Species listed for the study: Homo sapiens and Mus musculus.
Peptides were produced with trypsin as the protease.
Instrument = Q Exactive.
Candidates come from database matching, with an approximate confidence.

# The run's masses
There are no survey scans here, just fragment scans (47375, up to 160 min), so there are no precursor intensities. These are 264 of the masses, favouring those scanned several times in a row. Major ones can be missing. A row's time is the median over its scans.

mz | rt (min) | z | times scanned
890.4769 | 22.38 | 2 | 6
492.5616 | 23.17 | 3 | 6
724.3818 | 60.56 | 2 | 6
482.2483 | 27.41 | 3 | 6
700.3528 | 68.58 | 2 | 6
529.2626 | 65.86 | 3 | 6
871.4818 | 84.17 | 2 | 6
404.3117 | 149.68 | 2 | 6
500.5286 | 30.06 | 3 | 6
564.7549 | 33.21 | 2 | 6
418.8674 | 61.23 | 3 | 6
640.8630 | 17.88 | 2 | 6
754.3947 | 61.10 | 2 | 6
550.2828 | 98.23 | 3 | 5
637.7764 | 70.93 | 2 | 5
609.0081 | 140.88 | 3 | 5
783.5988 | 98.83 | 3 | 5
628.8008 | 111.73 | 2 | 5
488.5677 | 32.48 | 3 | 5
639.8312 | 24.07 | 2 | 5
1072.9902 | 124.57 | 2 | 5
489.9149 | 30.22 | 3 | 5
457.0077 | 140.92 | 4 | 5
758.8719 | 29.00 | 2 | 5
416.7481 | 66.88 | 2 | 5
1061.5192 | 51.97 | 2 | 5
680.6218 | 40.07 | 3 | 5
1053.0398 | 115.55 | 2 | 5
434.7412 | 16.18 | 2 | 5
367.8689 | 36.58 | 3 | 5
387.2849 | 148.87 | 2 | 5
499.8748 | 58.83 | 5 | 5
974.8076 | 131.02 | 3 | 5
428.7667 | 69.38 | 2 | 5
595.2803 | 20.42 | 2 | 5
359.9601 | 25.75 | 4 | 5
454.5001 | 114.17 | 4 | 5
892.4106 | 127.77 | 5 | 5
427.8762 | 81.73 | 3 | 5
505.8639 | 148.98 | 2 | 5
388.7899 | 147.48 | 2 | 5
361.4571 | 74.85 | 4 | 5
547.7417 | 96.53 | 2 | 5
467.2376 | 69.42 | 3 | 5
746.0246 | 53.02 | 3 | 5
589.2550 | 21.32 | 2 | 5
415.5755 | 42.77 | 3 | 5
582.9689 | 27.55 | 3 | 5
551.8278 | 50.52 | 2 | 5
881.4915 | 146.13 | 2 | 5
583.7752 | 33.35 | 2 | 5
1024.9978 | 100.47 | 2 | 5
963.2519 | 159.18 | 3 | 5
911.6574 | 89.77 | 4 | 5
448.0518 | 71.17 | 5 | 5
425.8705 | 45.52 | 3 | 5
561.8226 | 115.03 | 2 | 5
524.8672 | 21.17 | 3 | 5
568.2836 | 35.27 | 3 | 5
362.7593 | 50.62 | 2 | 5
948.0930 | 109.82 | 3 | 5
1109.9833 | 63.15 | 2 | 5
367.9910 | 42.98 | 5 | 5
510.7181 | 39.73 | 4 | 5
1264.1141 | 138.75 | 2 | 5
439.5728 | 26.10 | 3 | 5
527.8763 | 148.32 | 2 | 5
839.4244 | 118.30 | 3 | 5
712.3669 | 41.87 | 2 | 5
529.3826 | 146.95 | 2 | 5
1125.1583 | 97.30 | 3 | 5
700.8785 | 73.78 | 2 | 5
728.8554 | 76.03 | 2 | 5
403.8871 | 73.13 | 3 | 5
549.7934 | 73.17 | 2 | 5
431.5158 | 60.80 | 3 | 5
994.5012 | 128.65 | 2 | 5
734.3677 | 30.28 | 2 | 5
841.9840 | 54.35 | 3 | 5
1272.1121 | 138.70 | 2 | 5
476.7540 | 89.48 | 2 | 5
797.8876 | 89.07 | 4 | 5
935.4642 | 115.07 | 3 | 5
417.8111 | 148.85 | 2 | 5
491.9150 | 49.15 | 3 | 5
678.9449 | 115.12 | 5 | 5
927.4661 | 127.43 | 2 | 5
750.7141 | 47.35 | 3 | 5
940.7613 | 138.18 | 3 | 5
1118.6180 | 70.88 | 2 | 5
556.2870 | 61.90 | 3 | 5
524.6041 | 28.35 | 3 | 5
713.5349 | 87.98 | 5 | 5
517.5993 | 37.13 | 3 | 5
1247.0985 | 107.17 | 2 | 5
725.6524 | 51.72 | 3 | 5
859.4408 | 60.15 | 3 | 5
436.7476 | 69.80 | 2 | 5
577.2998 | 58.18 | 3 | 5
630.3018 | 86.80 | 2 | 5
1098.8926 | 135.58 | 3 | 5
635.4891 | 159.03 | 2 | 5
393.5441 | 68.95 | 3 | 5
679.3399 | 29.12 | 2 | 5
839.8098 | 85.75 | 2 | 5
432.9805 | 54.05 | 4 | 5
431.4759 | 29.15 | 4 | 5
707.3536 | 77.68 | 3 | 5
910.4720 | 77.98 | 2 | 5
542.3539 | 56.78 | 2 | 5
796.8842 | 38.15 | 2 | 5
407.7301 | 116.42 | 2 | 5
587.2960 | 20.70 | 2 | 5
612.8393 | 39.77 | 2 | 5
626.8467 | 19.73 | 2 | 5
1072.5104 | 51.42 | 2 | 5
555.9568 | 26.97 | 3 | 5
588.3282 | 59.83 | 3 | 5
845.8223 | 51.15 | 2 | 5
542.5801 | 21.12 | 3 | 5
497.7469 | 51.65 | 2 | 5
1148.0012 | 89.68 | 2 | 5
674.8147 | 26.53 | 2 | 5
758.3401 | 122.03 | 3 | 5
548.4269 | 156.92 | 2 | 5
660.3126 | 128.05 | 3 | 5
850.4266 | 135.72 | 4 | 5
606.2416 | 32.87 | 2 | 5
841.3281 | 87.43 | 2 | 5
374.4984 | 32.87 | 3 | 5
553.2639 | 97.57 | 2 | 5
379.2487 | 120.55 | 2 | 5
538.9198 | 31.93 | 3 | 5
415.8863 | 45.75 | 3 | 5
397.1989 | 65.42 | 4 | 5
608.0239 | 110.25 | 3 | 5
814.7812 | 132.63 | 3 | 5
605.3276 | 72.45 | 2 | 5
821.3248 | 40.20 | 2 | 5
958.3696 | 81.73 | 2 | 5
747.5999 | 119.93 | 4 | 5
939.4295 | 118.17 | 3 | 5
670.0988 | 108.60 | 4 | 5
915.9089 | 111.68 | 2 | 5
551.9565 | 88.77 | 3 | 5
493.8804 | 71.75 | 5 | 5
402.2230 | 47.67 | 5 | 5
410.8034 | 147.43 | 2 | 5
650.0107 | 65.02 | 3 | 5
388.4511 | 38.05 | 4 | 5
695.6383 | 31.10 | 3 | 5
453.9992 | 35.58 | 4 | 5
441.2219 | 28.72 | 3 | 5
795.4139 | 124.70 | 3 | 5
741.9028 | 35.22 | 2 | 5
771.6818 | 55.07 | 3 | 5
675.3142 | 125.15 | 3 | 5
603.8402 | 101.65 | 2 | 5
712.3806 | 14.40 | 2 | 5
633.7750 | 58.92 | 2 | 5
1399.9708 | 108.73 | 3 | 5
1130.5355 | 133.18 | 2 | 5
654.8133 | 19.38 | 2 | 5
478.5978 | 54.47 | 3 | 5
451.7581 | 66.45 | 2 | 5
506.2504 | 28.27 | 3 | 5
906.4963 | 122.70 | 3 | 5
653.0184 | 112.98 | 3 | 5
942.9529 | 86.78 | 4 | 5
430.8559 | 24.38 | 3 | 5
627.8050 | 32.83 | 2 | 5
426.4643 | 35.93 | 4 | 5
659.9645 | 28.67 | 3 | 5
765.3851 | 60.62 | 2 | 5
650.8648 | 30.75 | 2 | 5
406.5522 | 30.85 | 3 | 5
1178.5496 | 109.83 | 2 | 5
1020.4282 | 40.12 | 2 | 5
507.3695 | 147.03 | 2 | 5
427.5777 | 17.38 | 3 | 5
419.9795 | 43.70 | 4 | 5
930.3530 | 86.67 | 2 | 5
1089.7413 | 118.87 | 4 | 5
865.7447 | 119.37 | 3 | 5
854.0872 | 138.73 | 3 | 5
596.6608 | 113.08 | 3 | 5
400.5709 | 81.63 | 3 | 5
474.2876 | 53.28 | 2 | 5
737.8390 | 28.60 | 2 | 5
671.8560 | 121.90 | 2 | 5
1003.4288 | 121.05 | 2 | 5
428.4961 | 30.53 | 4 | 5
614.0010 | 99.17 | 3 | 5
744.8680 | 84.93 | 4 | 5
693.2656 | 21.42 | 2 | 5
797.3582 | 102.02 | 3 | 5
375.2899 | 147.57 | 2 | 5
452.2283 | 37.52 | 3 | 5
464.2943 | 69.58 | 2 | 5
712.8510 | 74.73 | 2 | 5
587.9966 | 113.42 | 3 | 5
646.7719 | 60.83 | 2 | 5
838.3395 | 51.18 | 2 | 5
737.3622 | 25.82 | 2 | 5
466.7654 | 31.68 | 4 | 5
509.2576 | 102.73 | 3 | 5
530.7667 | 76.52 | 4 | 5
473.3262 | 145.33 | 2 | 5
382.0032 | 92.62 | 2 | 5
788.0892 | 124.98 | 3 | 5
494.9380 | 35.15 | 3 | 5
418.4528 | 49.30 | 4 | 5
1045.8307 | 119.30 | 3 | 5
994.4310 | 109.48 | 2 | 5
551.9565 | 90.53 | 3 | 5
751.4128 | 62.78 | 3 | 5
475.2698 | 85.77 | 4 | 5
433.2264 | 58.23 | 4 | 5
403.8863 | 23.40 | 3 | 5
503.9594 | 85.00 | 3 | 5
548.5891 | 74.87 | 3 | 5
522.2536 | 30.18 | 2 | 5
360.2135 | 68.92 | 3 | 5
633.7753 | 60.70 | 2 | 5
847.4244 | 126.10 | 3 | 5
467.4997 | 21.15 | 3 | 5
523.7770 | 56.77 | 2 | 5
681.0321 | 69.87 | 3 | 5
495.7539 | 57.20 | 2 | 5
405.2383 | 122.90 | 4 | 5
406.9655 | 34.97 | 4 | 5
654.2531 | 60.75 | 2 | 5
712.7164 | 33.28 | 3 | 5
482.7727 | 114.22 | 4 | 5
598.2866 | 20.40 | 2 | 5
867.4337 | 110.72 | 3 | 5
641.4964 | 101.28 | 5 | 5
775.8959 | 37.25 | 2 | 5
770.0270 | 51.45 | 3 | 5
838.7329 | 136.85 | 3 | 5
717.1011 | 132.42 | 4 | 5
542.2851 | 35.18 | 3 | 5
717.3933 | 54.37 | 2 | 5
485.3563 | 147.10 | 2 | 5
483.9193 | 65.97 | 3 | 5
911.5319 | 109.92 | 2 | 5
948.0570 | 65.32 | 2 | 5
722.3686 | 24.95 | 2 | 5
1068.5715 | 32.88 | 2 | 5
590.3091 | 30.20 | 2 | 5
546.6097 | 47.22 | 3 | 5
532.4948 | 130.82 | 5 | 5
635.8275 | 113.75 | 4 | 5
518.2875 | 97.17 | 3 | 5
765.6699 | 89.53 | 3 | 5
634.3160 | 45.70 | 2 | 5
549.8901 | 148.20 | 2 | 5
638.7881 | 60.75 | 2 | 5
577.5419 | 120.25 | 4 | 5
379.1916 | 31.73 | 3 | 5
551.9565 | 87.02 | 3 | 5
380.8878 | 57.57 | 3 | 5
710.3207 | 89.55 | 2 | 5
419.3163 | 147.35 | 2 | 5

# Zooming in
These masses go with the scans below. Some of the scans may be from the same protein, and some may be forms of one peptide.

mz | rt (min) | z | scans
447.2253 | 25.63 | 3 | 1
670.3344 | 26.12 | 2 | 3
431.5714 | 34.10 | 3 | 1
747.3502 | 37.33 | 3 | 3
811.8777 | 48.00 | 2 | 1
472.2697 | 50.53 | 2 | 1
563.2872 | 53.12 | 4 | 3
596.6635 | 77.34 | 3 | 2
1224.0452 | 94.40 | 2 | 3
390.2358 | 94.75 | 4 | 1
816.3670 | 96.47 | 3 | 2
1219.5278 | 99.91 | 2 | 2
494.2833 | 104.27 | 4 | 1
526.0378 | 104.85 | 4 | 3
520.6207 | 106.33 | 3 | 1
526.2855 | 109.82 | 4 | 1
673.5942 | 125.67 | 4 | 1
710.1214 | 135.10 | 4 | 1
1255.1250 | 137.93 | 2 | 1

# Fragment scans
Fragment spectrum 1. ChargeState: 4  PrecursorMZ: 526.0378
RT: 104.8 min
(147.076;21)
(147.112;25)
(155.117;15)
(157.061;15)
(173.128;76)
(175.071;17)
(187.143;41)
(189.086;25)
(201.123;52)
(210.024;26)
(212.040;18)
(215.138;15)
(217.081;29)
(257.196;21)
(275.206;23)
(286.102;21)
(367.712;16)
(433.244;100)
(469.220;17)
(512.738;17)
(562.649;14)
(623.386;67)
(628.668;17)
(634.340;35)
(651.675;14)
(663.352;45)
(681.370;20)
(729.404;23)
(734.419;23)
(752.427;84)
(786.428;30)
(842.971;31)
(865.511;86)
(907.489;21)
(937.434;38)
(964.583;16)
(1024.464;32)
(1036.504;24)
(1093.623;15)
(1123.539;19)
Ranking:
- LSSELNHVQEVLEGYKKK | very high, 99%
Assignments: 865.511 (y7) | 752.427 (y6) | 173.128 (a2) | 623.386 (y5) | 201.123 (b2) | 663.352 (y17^3) | 634.340 (y16^3) | 842.971 (y14^2) | 786.428 (y13^2) | 217.081 (internal-SE) | 147.112 (y1) | 189.086 (internal-SE-CO) | 275.206 (y2) | 734.419 (y6-H2O) | 729.404 (y12^2) | 257.196 (y2-H2O) | 147.076 (internal-SS-CO) | 907.489 (y15^2) | 175.071 (internal-SS) | 367.712 (y6-H2O^2) | 964.583 (y8) | 1093.623 (y9) | 157.061 (internal-SS-H2O)

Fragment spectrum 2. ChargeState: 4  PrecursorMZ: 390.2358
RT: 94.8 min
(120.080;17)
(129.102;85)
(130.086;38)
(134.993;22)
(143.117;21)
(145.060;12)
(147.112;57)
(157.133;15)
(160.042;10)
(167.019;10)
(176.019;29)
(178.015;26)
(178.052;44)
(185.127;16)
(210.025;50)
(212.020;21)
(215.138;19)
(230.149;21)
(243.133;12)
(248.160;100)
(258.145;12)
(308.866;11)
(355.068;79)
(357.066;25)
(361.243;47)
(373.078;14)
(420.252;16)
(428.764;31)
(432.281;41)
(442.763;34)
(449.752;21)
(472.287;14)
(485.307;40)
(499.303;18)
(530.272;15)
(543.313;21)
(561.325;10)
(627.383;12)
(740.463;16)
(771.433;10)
Ranking:
- SGLKKQELLEALTK | very high, 99%
Source protein: X-ray repair cross-complementing protein 6 (XRCC6, P12956, Homo sapiens)
Assignments: 248.160 (y2) | 129.102 (y1-H2O) | 147.112 (y1) | 361.243 (y3) | 432.281 (y4) | 130.086 (y1-NH3) | 442.763 (b8^2) | 230.149 (a3) | 543.313 (y5-H2O) | 499.303 (b9^2) | 258.145 (b3) | 145.060 (b2) | 771.433 (b7) | 561.325 (y5)

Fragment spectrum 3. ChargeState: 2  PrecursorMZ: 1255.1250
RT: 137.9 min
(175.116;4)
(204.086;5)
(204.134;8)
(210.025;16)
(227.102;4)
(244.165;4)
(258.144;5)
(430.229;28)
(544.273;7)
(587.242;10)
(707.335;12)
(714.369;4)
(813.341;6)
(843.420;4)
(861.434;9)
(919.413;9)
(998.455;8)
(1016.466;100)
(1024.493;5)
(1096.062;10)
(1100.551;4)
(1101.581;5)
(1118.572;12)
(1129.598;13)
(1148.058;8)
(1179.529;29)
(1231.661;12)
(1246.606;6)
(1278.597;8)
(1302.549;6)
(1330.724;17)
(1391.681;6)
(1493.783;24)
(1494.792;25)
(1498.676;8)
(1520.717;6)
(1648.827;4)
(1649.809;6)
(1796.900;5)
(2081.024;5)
Ranking:
- LGSLVDEFKELVYPPDYNPEGK | very high, 99%
Source protein: X-ray repair cross-complementing protein 6 (XRCC6, P12956, Homo sapiens)
Assignments: 1016.466 (y9) | 1179.529 (y10) | 430.229 (y4) | 1494.792 (b13 M+1) | 1493.783 (b13) | 1330.724 (b12) | 707.335 (y6) | 1118.572 (b10) | 1231.661 (b11) | 587.242 (internal-PPDYN) | 919.413 (y8) | 861.434 (b8) | 204.134 (y2) | 998.455 (y9-H2O) | 1278.597 (y11) | 544.273 (y5) | 1520.717 (y13) | 1246.606 (p-NH3^2) | 1391.681 (y12) | 258.144 (b3) | 227.102 (internal-PE) | 1100.551 (b10-H2O) | 843.420 (b8-H2O) | 1648.827 (y14) | 714.369 (b7)

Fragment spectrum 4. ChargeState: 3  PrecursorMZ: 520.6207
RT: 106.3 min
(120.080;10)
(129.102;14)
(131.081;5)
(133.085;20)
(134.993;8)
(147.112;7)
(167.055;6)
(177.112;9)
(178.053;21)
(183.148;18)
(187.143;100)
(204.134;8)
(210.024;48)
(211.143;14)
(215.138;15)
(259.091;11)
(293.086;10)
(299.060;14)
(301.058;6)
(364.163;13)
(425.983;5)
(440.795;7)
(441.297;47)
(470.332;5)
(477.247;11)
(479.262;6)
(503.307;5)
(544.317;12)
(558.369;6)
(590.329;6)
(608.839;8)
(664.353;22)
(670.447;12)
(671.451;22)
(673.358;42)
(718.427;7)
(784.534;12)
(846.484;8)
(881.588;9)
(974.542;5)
Ranking:
- TIEELQQKILC[Carbamidomethyl]GK | very high, 99%
Assignments: 187.143 (a2) | 673.358 (y11^2) | 664.353 (y11-H2O^2) | 215.138 (b2) | 129.102 (y1-H2O) | 364.163 (y3) | 544.317 (y9^2) | 259.091 (internal-EE) | 477.247 (y4) | 204.134 (y2) | 608.839 (y10^2) | 846.484 (y7) | 718.427 (y6) | 147.112 (y1) | 590.329 (y5) | 479.262 (y8-NH3^2) | 974.542 (y8)

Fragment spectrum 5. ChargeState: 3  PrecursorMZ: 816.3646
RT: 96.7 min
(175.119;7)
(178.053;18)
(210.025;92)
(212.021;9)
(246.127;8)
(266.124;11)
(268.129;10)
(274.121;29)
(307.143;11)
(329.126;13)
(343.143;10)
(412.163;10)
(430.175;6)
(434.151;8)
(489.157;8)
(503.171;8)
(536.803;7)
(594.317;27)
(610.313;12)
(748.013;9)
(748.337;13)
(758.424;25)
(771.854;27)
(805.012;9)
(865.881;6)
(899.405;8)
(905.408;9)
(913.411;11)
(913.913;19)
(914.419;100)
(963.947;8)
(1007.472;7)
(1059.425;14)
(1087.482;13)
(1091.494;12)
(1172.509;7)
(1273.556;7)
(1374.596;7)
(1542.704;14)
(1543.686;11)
Ranking:
- LC[Carbamidomethyl]C[Carbamidomethyl]SVPTSPATTIC[Carbamidomethyl]SSDKFC[Carbamidomethyl]R | very high, 99%
Assignments: 914.419 (y16^2) | 274.121 (b2) | 771.854 (y13^2) | 1542.704 (y13) | 1059.425 (y8) | 1087.482 (y19^2) | 610.313 (y4) | 905.408 (y16-H2O^2) | 246.127 (a2) | 503.171 (b4-H2O) | 963.947 (y17^2) | 899.405 (y7) | 434.151 (b3) | 1172.509 (y9) | 1273.556 (y10) | 175.119 (y1) | 1374.596 (y11) | 1007.472 (y18^2) | 865.881 (y15^2)

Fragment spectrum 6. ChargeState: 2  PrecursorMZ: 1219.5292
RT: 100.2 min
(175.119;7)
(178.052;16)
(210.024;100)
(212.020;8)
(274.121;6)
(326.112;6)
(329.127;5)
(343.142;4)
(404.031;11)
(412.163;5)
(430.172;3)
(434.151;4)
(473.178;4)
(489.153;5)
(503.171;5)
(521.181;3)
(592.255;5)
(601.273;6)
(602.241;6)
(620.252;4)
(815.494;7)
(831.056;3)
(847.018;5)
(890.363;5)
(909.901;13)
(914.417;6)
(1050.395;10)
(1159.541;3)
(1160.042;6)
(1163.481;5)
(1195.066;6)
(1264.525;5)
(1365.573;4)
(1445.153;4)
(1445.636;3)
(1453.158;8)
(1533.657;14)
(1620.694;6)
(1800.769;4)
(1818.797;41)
Compared with scan 5, this peptide measures about 9.03 Da lighter. The peaks in common include that scan's b2, b3 and y1. Shifted by that mass: that scan's y4 to 601.273, y7 to 890.363, y8 to 1050.395, y9 to 1163.481, y10 to 1264.525.
Ranking:
- LC[Carbamidomethyl]C[Carbamidomethyl]SVPTSPATTIC[Carbamidomethyl]SSDKFC[Trioxidation]R | high, 90%
Assignments: 1818.797 (y16) | 1533.657 (y13) | 909.901 (y16^2) | 1050.395 (y8) | 175.119 (y1) | 274.121 (b2) | 1620.694 (y14) | 326.112 (y2) | 601.273 (y4) | 602.241 (b5-H2O) | 592.255 (a5) | 1264.525 (y10) | 503.171 (b4-H2O) | 1163.481 (y9) | 890.363 (y7) | 473.178 (y3) | 620.252 (b5) | 1365.573 (y11) | 1800.769 (y16-H2O) | 434.151 (b3) | 521.181 (b4)

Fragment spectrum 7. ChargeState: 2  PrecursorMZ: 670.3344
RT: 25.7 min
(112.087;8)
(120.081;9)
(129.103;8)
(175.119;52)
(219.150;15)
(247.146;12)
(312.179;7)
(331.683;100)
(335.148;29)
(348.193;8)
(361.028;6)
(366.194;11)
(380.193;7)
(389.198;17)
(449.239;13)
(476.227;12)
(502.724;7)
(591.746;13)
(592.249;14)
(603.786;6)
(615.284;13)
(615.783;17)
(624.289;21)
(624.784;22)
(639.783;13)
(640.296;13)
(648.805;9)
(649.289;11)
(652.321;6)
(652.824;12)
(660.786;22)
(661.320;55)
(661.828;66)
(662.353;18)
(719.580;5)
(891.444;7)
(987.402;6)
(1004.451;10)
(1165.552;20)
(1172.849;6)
Ranking:
- VFTTNN[Deamidated]GRHHR | very high, 98%
Source protein: Histone deacetylase complex subunit SAP18 (SAP18, O00422, Homo sapiens)
Assignments: 331.683 (y5^2) | 661.828 (p-NH3^2) | 661.320 (p-H2O^2) | 175.119 (y1) | 1165.552 (b10) | 662.353 (y5) | 389.198 (y6^2) | 219.150 (a2) | 449.239 (b4) | 247.146 (b2) | 120.081 (imm(F)) | 112.087 (imm(R-NH3)) | 348.193 (b3) | 891.444 (b8) | 312.179 (y2)

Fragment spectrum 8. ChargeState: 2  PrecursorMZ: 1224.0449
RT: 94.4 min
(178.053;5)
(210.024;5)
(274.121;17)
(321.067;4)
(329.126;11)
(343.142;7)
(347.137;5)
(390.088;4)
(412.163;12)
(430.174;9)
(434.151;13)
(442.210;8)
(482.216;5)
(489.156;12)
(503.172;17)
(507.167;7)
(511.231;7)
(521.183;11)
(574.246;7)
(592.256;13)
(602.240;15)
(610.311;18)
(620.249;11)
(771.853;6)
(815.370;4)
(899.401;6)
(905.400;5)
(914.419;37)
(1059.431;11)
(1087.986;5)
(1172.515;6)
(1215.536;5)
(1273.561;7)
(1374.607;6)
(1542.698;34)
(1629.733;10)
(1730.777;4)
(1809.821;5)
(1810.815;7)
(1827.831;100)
Same neutral mass as scan 5, at another charge, but 2 min earlier. The peaks in common include scan 5's y7, y8, y9, y10, y11, y13, y13^2 and y16^2.
Ranking:
- LC[Carbamidomethyl]C[Carbamidomethyl]SVPTSPATTIC[Carbamidomethyl]SSDKFC[Carbamidomethyl]R | very high, 99%
Assignments: 1827.831 (y16) | 914.419 (y16^2) | 1542.698 (y13) | 610.311 (y4) | 274.121 (b2) | 503.172 (b4-H2O) | 602.240 (b5-H2O) | 592.256 (a5) | 434.151 (b3) | 1059.431 (y8) | 329.126 (internal-C[Carbamidomethyl]SV-H2O) | 620.249 (b5) | 521.183 (b4) | 1629.733 (y14) | 1273.561 (y10) | 1810.815 (y16-NH3) | 507.167 (internal-C[Carbamidomethyl]C[Carbamidomethyl]SV) | 1374.607 (y11) | 771.853 (y13^2) | 1172.515 (y9) | 899.401 (y7) | 1215.536 (p-NH3^2) | 482.216 (y3) | 347.137 (internal-C[Carbamidomethyl]SV) | 1809.821 (y16-H2O) | 1730.777 (y15) | 321.067 (internal-C[Carbamidomethyl]C[Carbamidomethyl]) | 815.370 (y14^2)

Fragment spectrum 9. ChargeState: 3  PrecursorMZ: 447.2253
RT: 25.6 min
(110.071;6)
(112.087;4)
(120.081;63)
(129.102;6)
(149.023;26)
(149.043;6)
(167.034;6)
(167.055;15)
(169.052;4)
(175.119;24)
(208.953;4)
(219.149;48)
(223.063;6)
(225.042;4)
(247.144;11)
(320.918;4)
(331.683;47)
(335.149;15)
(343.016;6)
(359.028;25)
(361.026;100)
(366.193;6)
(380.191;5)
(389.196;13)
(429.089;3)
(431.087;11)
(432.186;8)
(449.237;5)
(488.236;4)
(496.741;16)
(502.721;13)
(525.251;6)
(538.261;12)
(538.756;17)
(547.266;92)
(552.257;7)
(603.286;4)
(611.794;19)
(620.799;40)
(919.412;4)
Same neutral mass as scan 7, in a different charge state and at about the same time. Recurring here: scan 7's b2, b4, y1, y5^2 and y6^2.
Ranking:
- VFTTNN[Deamidated]GRHHR | very high, 99%
Source protein: Histone deacetylase complex subunit SAP18 (SAP18, O00422, Homo sapiens)
Assignments: 547.266 (y9^2) | 120.081 (imm(F)) | 219.149 (a2) | 331.683 (y5^2) | 620.799 (y10^2) | 175.119 (y1) | 611.794 (y10-H2O^2) | 538.756 (y9-NH3^2) | 496.741 (y8^2) | 389.196 (y6^2) | 538.261 (y9-H2O^2) | 247.144 (b2) | 110.071 (imm(H)) | 449.237 (b4) | 112.087 (imm(R-NH3))

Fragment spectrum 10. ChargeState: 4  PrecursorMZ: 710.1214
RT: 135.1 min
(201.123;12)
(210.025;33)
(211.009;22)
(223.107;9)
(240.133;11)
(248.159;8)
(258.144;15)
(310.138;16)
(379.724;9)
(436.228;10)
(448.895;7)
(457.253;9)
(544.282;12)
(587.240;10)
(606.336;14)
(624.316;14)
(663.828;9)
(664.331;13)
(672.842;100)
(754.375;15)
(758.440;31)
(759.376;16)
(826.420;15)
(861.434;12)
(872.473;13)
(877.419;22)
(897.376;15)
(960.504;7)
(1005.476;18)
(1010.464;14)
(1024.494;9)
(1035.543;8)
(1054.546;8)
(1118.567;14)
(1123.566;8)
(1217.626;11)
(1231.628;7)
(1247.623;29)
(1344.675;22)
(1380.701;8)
Against scan 3, this peptide measures about 328.22 Da heavier. The peaks in common include scan 3's b3, b8 and b10. Moved by the same mass: scan 3's y4 to 758.440 (y7 here), y6 to 1035.543 (y9 here), y8 to 1247.623 (y11 here), y9 to 1344.675 (y12 here).
Ranking:
- LGSLVDEFKELVYPPDYNPEGKVTK | high, 90%
Source protein: X-ray repair cross-complementing protein 6 (XRCC6, P12956, Homo sapiens)
Assignments: 672.842 (y12^2) | 758.440 (y7) | 1247.623 (y11) | 1344.675 (y12) | 310.138 (internal-PPD) | 258.144 (b3) | 754.375 (y13^2) | 1118.567 (b10) | 624.316 (y11^2) | 872.473 (y8) | 664.331 (y12-NH3^2) | 201.123 (internal-SL) | 861.434 (b8) | 240.133 (b3-H2O) | 379.724 (y7^2) | 1035.543 (y9) | 248.159 (y2) | 448.895 (y12^3)

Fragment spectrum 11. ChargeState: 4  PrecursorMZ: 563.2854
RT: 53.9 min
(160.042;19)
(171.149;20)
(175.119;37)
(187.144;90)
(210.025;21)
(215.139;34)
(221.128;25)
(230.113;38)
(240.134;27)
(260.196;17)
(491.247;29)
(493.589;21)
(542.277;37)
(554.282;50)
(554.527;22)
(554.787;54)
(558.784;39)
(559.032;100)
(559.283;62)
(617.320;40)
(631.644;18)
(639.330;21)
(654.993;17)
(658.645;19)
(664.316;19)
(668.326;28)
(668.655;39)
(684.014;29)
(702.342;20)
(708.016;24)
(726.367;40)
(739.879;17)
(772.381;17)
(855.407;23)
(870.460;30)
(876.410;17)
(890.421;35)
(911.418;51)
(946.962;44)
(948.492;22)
Ranking: not identified

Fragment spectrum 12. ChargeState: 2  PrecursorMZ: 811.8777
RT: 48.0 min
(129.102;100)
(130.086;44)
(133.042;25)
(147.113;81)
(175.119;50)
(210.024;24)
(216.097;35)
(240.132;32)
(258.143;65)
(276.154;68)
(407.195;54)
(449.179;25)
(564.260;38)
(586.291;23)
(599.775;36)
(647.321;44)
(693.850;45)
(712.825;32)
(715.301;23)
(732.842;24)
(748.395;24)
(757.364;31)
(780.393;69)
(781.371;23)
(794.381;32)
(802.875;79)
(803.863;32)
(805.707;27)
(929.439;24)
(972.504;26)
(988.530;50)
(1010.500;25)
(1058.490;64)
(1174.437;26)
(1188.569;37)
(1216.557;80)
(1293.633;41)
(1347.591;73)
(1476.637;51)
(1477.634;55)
Ranking:
- SAAGNRAEATESAMEK | high, 90%
Source protein: Heterogeneous nuclear ribonucleoproteins A2/B1 (Hnrnpa2b1, A0ABA7IW04, Mus musculus)
Assignments: 129.102 (y1-H2O) | 147.113 (y1) | 1216.557 (b13) | 802.875 (p-H2O^2) | 1347.591 (b14) | 276.154 (y2) | 258.143 (y2-H2O) | 1058.490 (b11) | 1477.634 (b15 M+1) | 407.195 (y3) | 1476.637 (b15) | 130.086 (y1-NH3) | 564.260 (b12-H2O^2) | 599.775 (b13-H2O^2) | 757.364 (b8) | 929.439 (b10) | 732.842 (y14^2)

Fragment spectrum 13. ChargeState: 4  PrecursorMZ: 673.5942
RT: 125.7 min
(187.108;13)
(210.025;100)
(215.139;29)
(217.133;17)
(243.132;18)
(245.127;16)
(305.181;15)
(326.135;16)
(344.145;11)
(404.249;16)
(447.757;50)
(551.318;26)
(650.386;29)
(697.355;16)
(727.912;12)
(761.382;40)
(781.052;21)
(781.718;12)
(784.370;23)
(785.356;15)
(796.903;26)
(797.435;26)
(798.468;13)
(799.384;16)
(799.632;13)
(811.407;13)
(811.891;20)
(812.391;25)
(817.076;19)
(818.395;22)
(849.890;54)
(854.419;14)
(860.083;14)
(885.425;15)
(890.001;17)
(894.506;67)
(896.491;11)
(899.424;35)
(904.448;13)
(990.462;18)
Ranking:
- IEGDNENKLPREDGMVPFVFVGTK | high, 90%
Source protein: RNA-binding protein FXR1 (FXR1, P51114, Homo sapiens)
Assignments: 894.506 (y8) | 849.890 (b15^2) | 447.757 (y8^2) | 899.424 (b16^2) | 215.139 (a2) | 650.386 (y6) | 551.318 (y5) | 784.370 (b14^2) | 817.076 (y22^3) | 243.132 (b2) | 217.133 (internal-PF-CO) | 404.249 (y4) | 245.127 (internal-PF) | 305.181 (y3) | 860.083 (y23^3)

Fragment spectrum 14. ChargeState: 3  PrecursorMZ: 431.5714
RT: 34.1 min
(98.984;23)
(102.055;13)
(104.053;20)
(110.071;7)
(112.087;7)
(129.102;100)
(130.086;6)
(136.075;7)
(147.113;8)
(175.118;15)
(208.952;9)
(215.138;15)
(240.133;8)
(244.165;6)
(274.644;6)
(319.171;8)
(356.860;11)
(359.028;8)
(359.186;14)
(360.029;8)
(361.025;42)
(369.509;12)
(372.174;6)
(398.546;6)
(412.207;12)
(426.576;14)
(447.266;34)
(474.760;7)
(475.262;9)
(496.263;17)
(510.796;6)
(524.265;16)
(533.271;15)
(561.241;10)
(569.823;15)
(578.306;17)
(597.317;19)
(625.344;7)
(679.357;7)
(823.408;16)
Ranking:
- VKEIGSTMSGRK | very high, 99%
Source protein: Histone deacetylase complex subunit SAP18 (SAP18, O00422, Homo sapiens)
Assignments: 129.102 (y1-H2O) | 447.266 (y4) | 104.053 (imm(M)) | 597.317 (y11^2) | 578.306 (y5) | 823.408 (y8) | 524.265 (y10-H2O^2) | 533.271 (y10^2) | 102.055 (imm(E)) | 412.207 (y8^2) | 147.113 (y1) | 679.357 (y6) | 112.087 (imm(R-NH3)) | 130.086 (y1-NH3) | 398.546 (y11^3)

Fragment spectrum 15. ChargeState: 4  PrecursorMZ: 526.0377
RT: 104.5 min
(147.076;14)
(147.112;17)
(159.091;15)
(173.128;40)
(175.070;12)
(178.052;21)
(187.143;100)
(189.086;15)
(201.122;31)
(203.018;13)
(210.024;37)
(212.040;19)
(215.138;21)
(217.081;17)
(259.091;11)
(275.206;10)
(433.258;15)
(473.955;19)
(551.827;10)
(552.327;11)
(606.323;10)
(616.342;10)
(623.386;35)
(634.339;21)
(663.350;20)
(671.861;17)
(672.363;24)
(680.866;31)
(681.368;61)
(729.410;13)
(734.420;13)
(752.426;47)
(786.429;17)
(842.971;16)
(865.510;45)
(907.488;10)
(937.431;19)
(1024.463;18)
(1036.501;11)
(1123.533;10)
Same precursor as scan 1 and at about the same time. The peaks in common include that scan's y6, y7, y12^2, y13^2, y14^2, y15^2, y16^3 and y17^3.
Ranking:
- LSSELNHVQEVLEGYKKK | very high, 99%
Assignments: 752.426 (y6) | 865.510 (y7) | 173.128 (a2) | 623.386 (y5) | 201.122 (b2) | 634.339 (y16^3) | 663.350 (y17^3) | 147.112 (y1) | 786.429 (y13^2) | 842.971 (y14^2) | 433.258 (y7^2) | 729.410 (y12^2) | 734.420 (y6-H2O) | 275.206 (y2) | 907.488 (y15^2)

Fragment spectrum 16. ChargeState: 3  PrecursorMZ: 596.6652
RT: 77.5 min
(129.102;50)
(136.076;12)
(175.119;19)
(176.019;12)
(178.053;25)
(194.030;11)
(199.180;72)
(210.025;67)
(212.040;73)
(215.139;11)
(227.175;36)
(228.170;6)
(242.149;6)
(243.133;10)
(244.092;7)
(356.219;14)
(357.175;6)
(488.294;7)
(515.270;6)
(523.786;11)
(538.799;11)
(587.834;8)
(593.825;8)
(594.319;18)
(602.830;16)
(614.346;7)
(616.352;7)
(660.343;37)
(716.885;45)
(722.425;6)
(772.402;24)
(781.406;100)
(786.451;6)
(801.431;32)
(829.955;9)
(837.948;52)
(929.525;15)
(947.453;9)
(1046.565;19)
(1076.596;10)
Ranking:
- ILELDQFKGQQGQKR | very high, 99%
Source protein: X-ray repair cross-complementing protein 6 (XRCC6, P12956, Homo sapiens)
Assignments: 781.406 (y13^2) | 199.180 (a2) | 837.948 (y14^2) | 716.885 (y12^2) | 660.343 (y11^2) | 227.175 (b2) | 801.431 (y7) | 772.402 (y13-H2O^2) | 175.119 (y1) | 594.319 (y10-NH3^2) | 602.830 (y10^2) | 929.525 (y8) | 356.219 (b3) | 538.799 (y9^2) | 215.139 (internal-LE-CO) | 243.133 (internal-LE) | 1076.596 (y9) | 488.294 (y4) | 616.352 (y5) | 244.092 (internal-DQ) | 357.175 (internal-LDQ)

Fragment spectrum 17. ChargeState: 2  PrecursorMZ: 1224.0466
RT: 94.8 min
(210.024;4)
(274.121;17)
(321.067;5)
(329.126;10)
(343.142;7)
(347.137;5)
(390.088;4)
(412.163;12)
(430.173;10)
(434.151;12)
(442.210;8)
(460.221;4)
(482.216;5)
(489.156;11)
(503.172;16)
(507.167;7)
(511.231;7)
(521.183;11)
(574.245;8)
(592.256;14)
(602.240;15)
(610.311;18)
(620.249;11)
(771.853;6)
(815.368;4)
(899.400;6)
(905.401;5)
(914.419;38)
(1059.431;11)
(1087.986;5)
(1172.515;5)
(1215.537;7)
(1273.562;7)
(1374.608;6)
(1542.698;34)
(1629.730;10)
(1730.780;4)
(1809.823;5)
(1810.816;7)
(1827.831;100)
The same precursor as scan 8 and at about the same time. Recurring here: that scan's y11, y13, y13^2, y14, y14^2, y15, y16 and y16^2.
Ranking:
- LC[Carbamidomethyl]C[Carbamidomethyl]SVPTSPATTIC[Carbamidomethyl]SSDKFC[Carbamidomethyl]R | very high, 99%
Assignments: 1827.831 (y16) | 914.419 (y16^2) | 1542.698 (y13) | 610.311 (y4) | 274.121 (b2) | 503.172 (b4-H2O) | 602.240 (b5-H2O) | 592.256 (a5) | 434.151 (b3) | 521.183 (b4) | 1059.431 (y8) | 620.249 (b5) | 329.126 (internal-C[Carbamidomethyl]SV-H2O) | 1629.730 (y14) | 1273.562 (y10) | 1810.816 (y16-NH3) | 507.167 (internal-C[Carbamidomethyl]C[Carbamidomethyl]SV) | 1215.537 (p-NH3^2) | 1374.608 (y11) | 771.853 (y13^2) | 899.400 (y7) | 1172.515 (y9) | 1809.823 (y16-H2O) | 347.137 (internal-C[Carbamidomethyl]SV) | 321.067 (internal-C[Carbamidomethyl]C[Carbamidomethyl]) | 482.216 (y3) | 1730.780 (y15) | 815.368 (y14^2)

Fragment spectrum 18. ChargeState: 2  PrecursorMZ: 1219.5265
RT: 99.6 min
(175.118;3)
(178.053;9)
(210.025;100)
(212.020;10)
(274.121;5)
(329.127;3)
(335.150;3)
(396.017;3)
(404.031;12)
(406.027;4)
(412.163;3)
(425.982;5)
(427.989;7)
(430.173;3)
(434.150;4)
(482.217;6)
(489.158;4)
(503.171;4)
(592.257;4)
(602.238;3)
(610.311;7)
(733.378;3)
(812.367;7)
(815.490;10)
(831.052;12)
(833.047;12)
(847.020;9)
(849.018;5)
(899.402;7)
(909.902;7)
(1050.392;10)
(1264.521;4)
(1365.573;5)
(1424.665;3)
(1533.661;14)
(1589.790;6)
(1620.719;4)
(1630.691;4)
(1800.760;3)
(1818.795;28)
The same precursor as scan 6. A modification may sit on another residue here, which would move the fragments between the two sites. The peaks in common include scan 6's b3, y1, y8, y10, y11, y13, y16 and y16^2.
Ranking:
- LC[Carbamidomethyl]C[Carbamidomethyl]SVPTSPATTIC[Trioxidation]SSDKFC[Carbamidomethyl]R | high, 90%
Assignments: 1818.795 (y16) | 1533.661 (y13) | 1050.392 (y8) | 899.402 (y7) | 812.367 (y6) | 610.311 (y4) | 909.902 (y16^2) | 482.217 (y3) | 274.121 (b2) | 1365.573 (y11) | 503.171 (b4-H2O) | 1264.521 (y10) | 434.150 (b3) | 602.238 (b5-H2O) | 335.150 (y2) | 175.118 (y1)

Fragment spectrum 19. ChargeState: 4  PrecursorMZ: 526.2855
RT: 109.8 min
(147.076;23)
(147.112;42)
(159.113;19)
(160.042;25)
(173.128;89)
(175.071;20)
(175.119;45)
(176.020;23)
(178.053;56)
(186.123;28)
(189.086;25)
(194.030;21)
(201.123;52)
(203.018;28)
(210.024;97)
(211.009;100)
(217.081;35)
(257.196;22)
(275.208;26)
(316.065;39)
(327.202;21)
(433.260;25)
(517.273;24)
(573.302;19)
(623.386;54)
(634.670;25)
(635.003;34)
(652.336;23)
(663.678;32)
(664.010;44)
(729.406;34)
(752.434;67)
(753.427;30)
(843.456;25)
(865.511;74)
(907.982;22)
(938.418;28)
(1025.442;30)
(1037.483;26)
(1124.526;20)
Relative to scan 1, the neutral mass is about 0.99 Da heavier. The peaks in common include scan 1's b2, y1, y2, y5, y6, y7 and y12^2. Shifted by that mass, divided by the ion's charge: that scan's y14^2 to 843.456, y15^2 to 907.982, y16^3 to 634.670, y17^3 to 663.678.
Ranking:
- LSSELN[Deamidated]HVQEVLEGYKKK | high, 90%
Assignments: 173.128 (a2) | 865.511 (y7) | 752.434 (y6) | 623.386 (y5) | 201.123 (b2) | 664.010 (y17^3 M+1) | 147.112 (y1) | 729.406 (y12^2) | 635.003 (y16^3 M+1) | 663.678 (y17^3) | 275.208 (y2) | 433.260 (y7^2) | 843.456 (y14^2) | 634.670 (y16^3) | 257.196 (y2-H2O) | 907.982 (y15^2)

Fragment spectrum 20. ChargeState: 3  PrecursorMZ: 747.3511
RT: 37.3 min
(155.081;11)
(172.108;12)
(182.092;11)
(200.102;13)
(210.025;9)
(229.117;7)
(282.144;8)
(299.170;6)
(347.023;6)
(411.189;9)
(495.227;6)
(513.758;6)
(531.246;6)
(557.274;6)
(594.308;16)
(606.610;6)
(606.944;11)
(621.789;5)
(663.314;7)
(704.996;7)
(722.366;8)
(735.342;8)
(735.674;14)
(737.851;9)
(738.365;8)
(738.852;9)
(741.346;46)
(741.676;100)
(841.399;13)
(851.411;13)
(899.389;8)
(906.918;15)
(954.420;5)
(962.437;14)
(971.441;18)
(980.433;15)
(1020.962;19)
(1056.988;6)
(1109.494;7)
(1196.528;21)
Ranking:
- QAVEMKNDKSEEEQSSSSVK | very high, 99%
Source protein: Heterogeneous nuclear ribonucleoproteins C1/C2 (HNRNPC, P07910, Homo sapiens)
Assignments: 741.676 (p-NH3^3) | 741.346 (p-H2O^3) | 1196.528 (y11) | 1020.962 (y18^2) | 971.441 (y17^2) | 594.308 (y6) | 906.918 (y16^2) | 962.437 (y9-H2O) | 200.102 (b2) | 841.399 (y15^2) | 851.411 (y8) | 172.108 (a2) | 182.092 (b2-H2O) | 411.189 (b4-NH3) | 722.366 (y7) | 282.144 (b3-NH3) | 899.389 (b8-NH3) | 1109.494 (y10) | 229.117 (internal-VE) | 513.758 (b9-H2O^2) | 557.274 (b10-H2O^2) | 299.170 (b3) | 621.789 (b11-H2O^2) | 954.420 (b17^2)

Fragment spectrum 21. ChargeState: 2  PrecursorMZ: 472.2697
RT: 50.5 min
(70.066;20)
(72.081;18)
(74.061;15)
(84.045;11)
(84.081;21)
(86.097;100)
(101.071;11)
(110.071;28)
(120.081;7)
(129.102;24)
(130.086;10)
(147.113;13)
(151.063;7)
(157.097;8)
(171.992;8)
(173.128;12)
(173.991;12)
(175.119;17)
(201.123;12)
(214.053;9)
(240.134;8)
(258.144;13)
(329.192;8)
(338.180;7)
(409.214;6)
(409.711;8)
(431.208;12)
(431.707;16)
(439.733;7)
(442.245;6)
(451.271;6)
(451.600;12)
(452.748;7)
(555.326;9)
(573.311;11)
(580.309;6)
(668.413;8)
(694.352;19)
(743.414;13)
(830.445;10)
Ranking:
- LSGLSR[Deamidated]GPR | high, 90%
Assignments: 86.097 (imm(L/I)) | 70.066 (imm(P)) | 175.119 (y1) | 743.414 (y7) | 258.144 (b3) | 173.128 (a2) | 201.123 (b2) | 573.311 (y5) | 830.445 (y8) | 329.192 (y3) | 240.134 (b3-H2O)

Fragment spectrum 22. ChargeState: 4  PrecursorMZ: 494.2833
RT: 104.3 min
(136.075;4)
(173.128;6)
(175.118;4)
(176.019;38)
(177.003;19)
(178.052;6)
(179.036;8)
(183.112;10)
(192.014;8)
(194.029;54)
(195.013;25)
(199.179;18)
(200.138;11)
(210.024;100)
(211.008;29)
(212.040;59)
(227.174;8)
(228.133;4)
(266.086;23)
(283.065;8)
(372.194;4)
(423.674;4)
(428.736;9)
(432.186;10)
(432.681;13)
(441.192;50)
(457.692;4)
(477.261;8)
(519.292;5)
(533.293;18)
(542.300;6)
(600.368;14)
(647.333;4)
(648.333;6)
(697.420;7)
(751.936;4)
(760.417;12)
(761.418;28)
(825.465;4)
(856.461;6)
Ranking:
- QVPFNEVRLPPPPDIKK | high, 90%
Source protein: RNA-binding protein FXR1 (FXR1, P51114, Homo sapiens)
Assignments: 533.293 (b9-H2O^2) | 600.368 (y5) | 200.138 (a2) | 697.420 (y6) | 542.300 (b9^2) | 751.936 (y13^2) | 228.133 (b2) | 825.465 (y14^2)

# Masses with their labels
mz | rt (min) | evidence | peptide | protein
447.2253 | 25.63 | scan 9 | VFTTNN[Deamidated]GRHHR | SAP18
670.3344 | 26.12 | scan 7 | VFTTNN[Deamidated]GRHHR | SAP18
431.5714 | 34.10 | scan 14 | VKEIGSTMSGRK | SAP18
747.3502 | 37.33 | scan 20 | QAVEMKNDKSEEEQSSSSVK | HNRNPC
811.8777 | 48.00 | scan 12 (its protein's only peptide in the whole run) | SAAGNRAEATESAMEK | Hnrnpa2b1 (rests on one peptide)
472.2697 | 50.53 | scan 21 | LSGLSR[Deamidated]GPR | -
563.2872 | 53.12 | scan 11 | no label | -
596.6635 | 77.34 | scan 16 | ILELDQFKGQQGQKR | XRCC6
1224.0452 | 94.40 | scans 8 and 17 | LC[Carbamidomethyl]C[Carbamidomethyl]SVPTSPATTIC[Carbamidomethyl]SSDKFC[Carbamidomethyl]R | -
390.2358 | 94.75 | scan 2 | SGLKKQELLEALTK | XRCC6
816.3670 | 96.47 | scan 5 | LC[Carbamidomethyl]C[Carbamidomethyl]SVPTSPATTIC[Carbamidomethyl]SSDKFC[Carbamidomethyl]R | -
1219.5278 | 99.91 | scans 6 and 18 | LC[Carbamidomethyl]C[Carbamidomethyl]SVPTSPATTIC[Trioxidation]SSDKFC[Carbamidomethyl]R | -
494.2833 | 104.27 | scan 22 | QVPFNEVRLPPPPDIKK | FXR1
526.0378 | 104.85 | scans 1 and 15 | LSSELNHVQEVLEGYKKK | -
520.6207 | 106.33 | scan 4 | TIEELQQKILC[Carbamidomethyl]GK | -
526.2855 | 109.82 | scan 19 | LSSELN[Deamidated]HVQEVLEGYKKK | -
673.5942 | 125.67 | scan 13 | IEGDNENKLPREDGMVPFVFVGTK | FXR1
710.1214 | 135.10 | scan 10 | LGSLVDEFKELVYPPDYNPEGKVTK | XRCC6
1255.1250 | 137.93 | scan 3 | LGSLVDEFKELVYPPDYNPEGK | XRCC6

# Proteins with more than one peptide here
- Scans 2, 3, 10 and 16: 4 peptides of X-ray repair cross-complementing protein 6 (XRCC6, P12956, Homo sapiens). These scans cover residues 116-130, 518-542 and 592-605 of its 609 residues.
- Scans 7, 9 and 14: 2 peptides of Histone deacetylase complex subunit SAP18 (SAP18, O00422, Homo sapiens). These scans cover residues 32-42 and 103-114 of its 153 residues.
- Scans 13 and 22: 2 peptides of RNA-binding protein FXR1 (FXR1, P51114, Homo sapiens). These scans cover residues 41-57 and 318-341 of its 621 residues.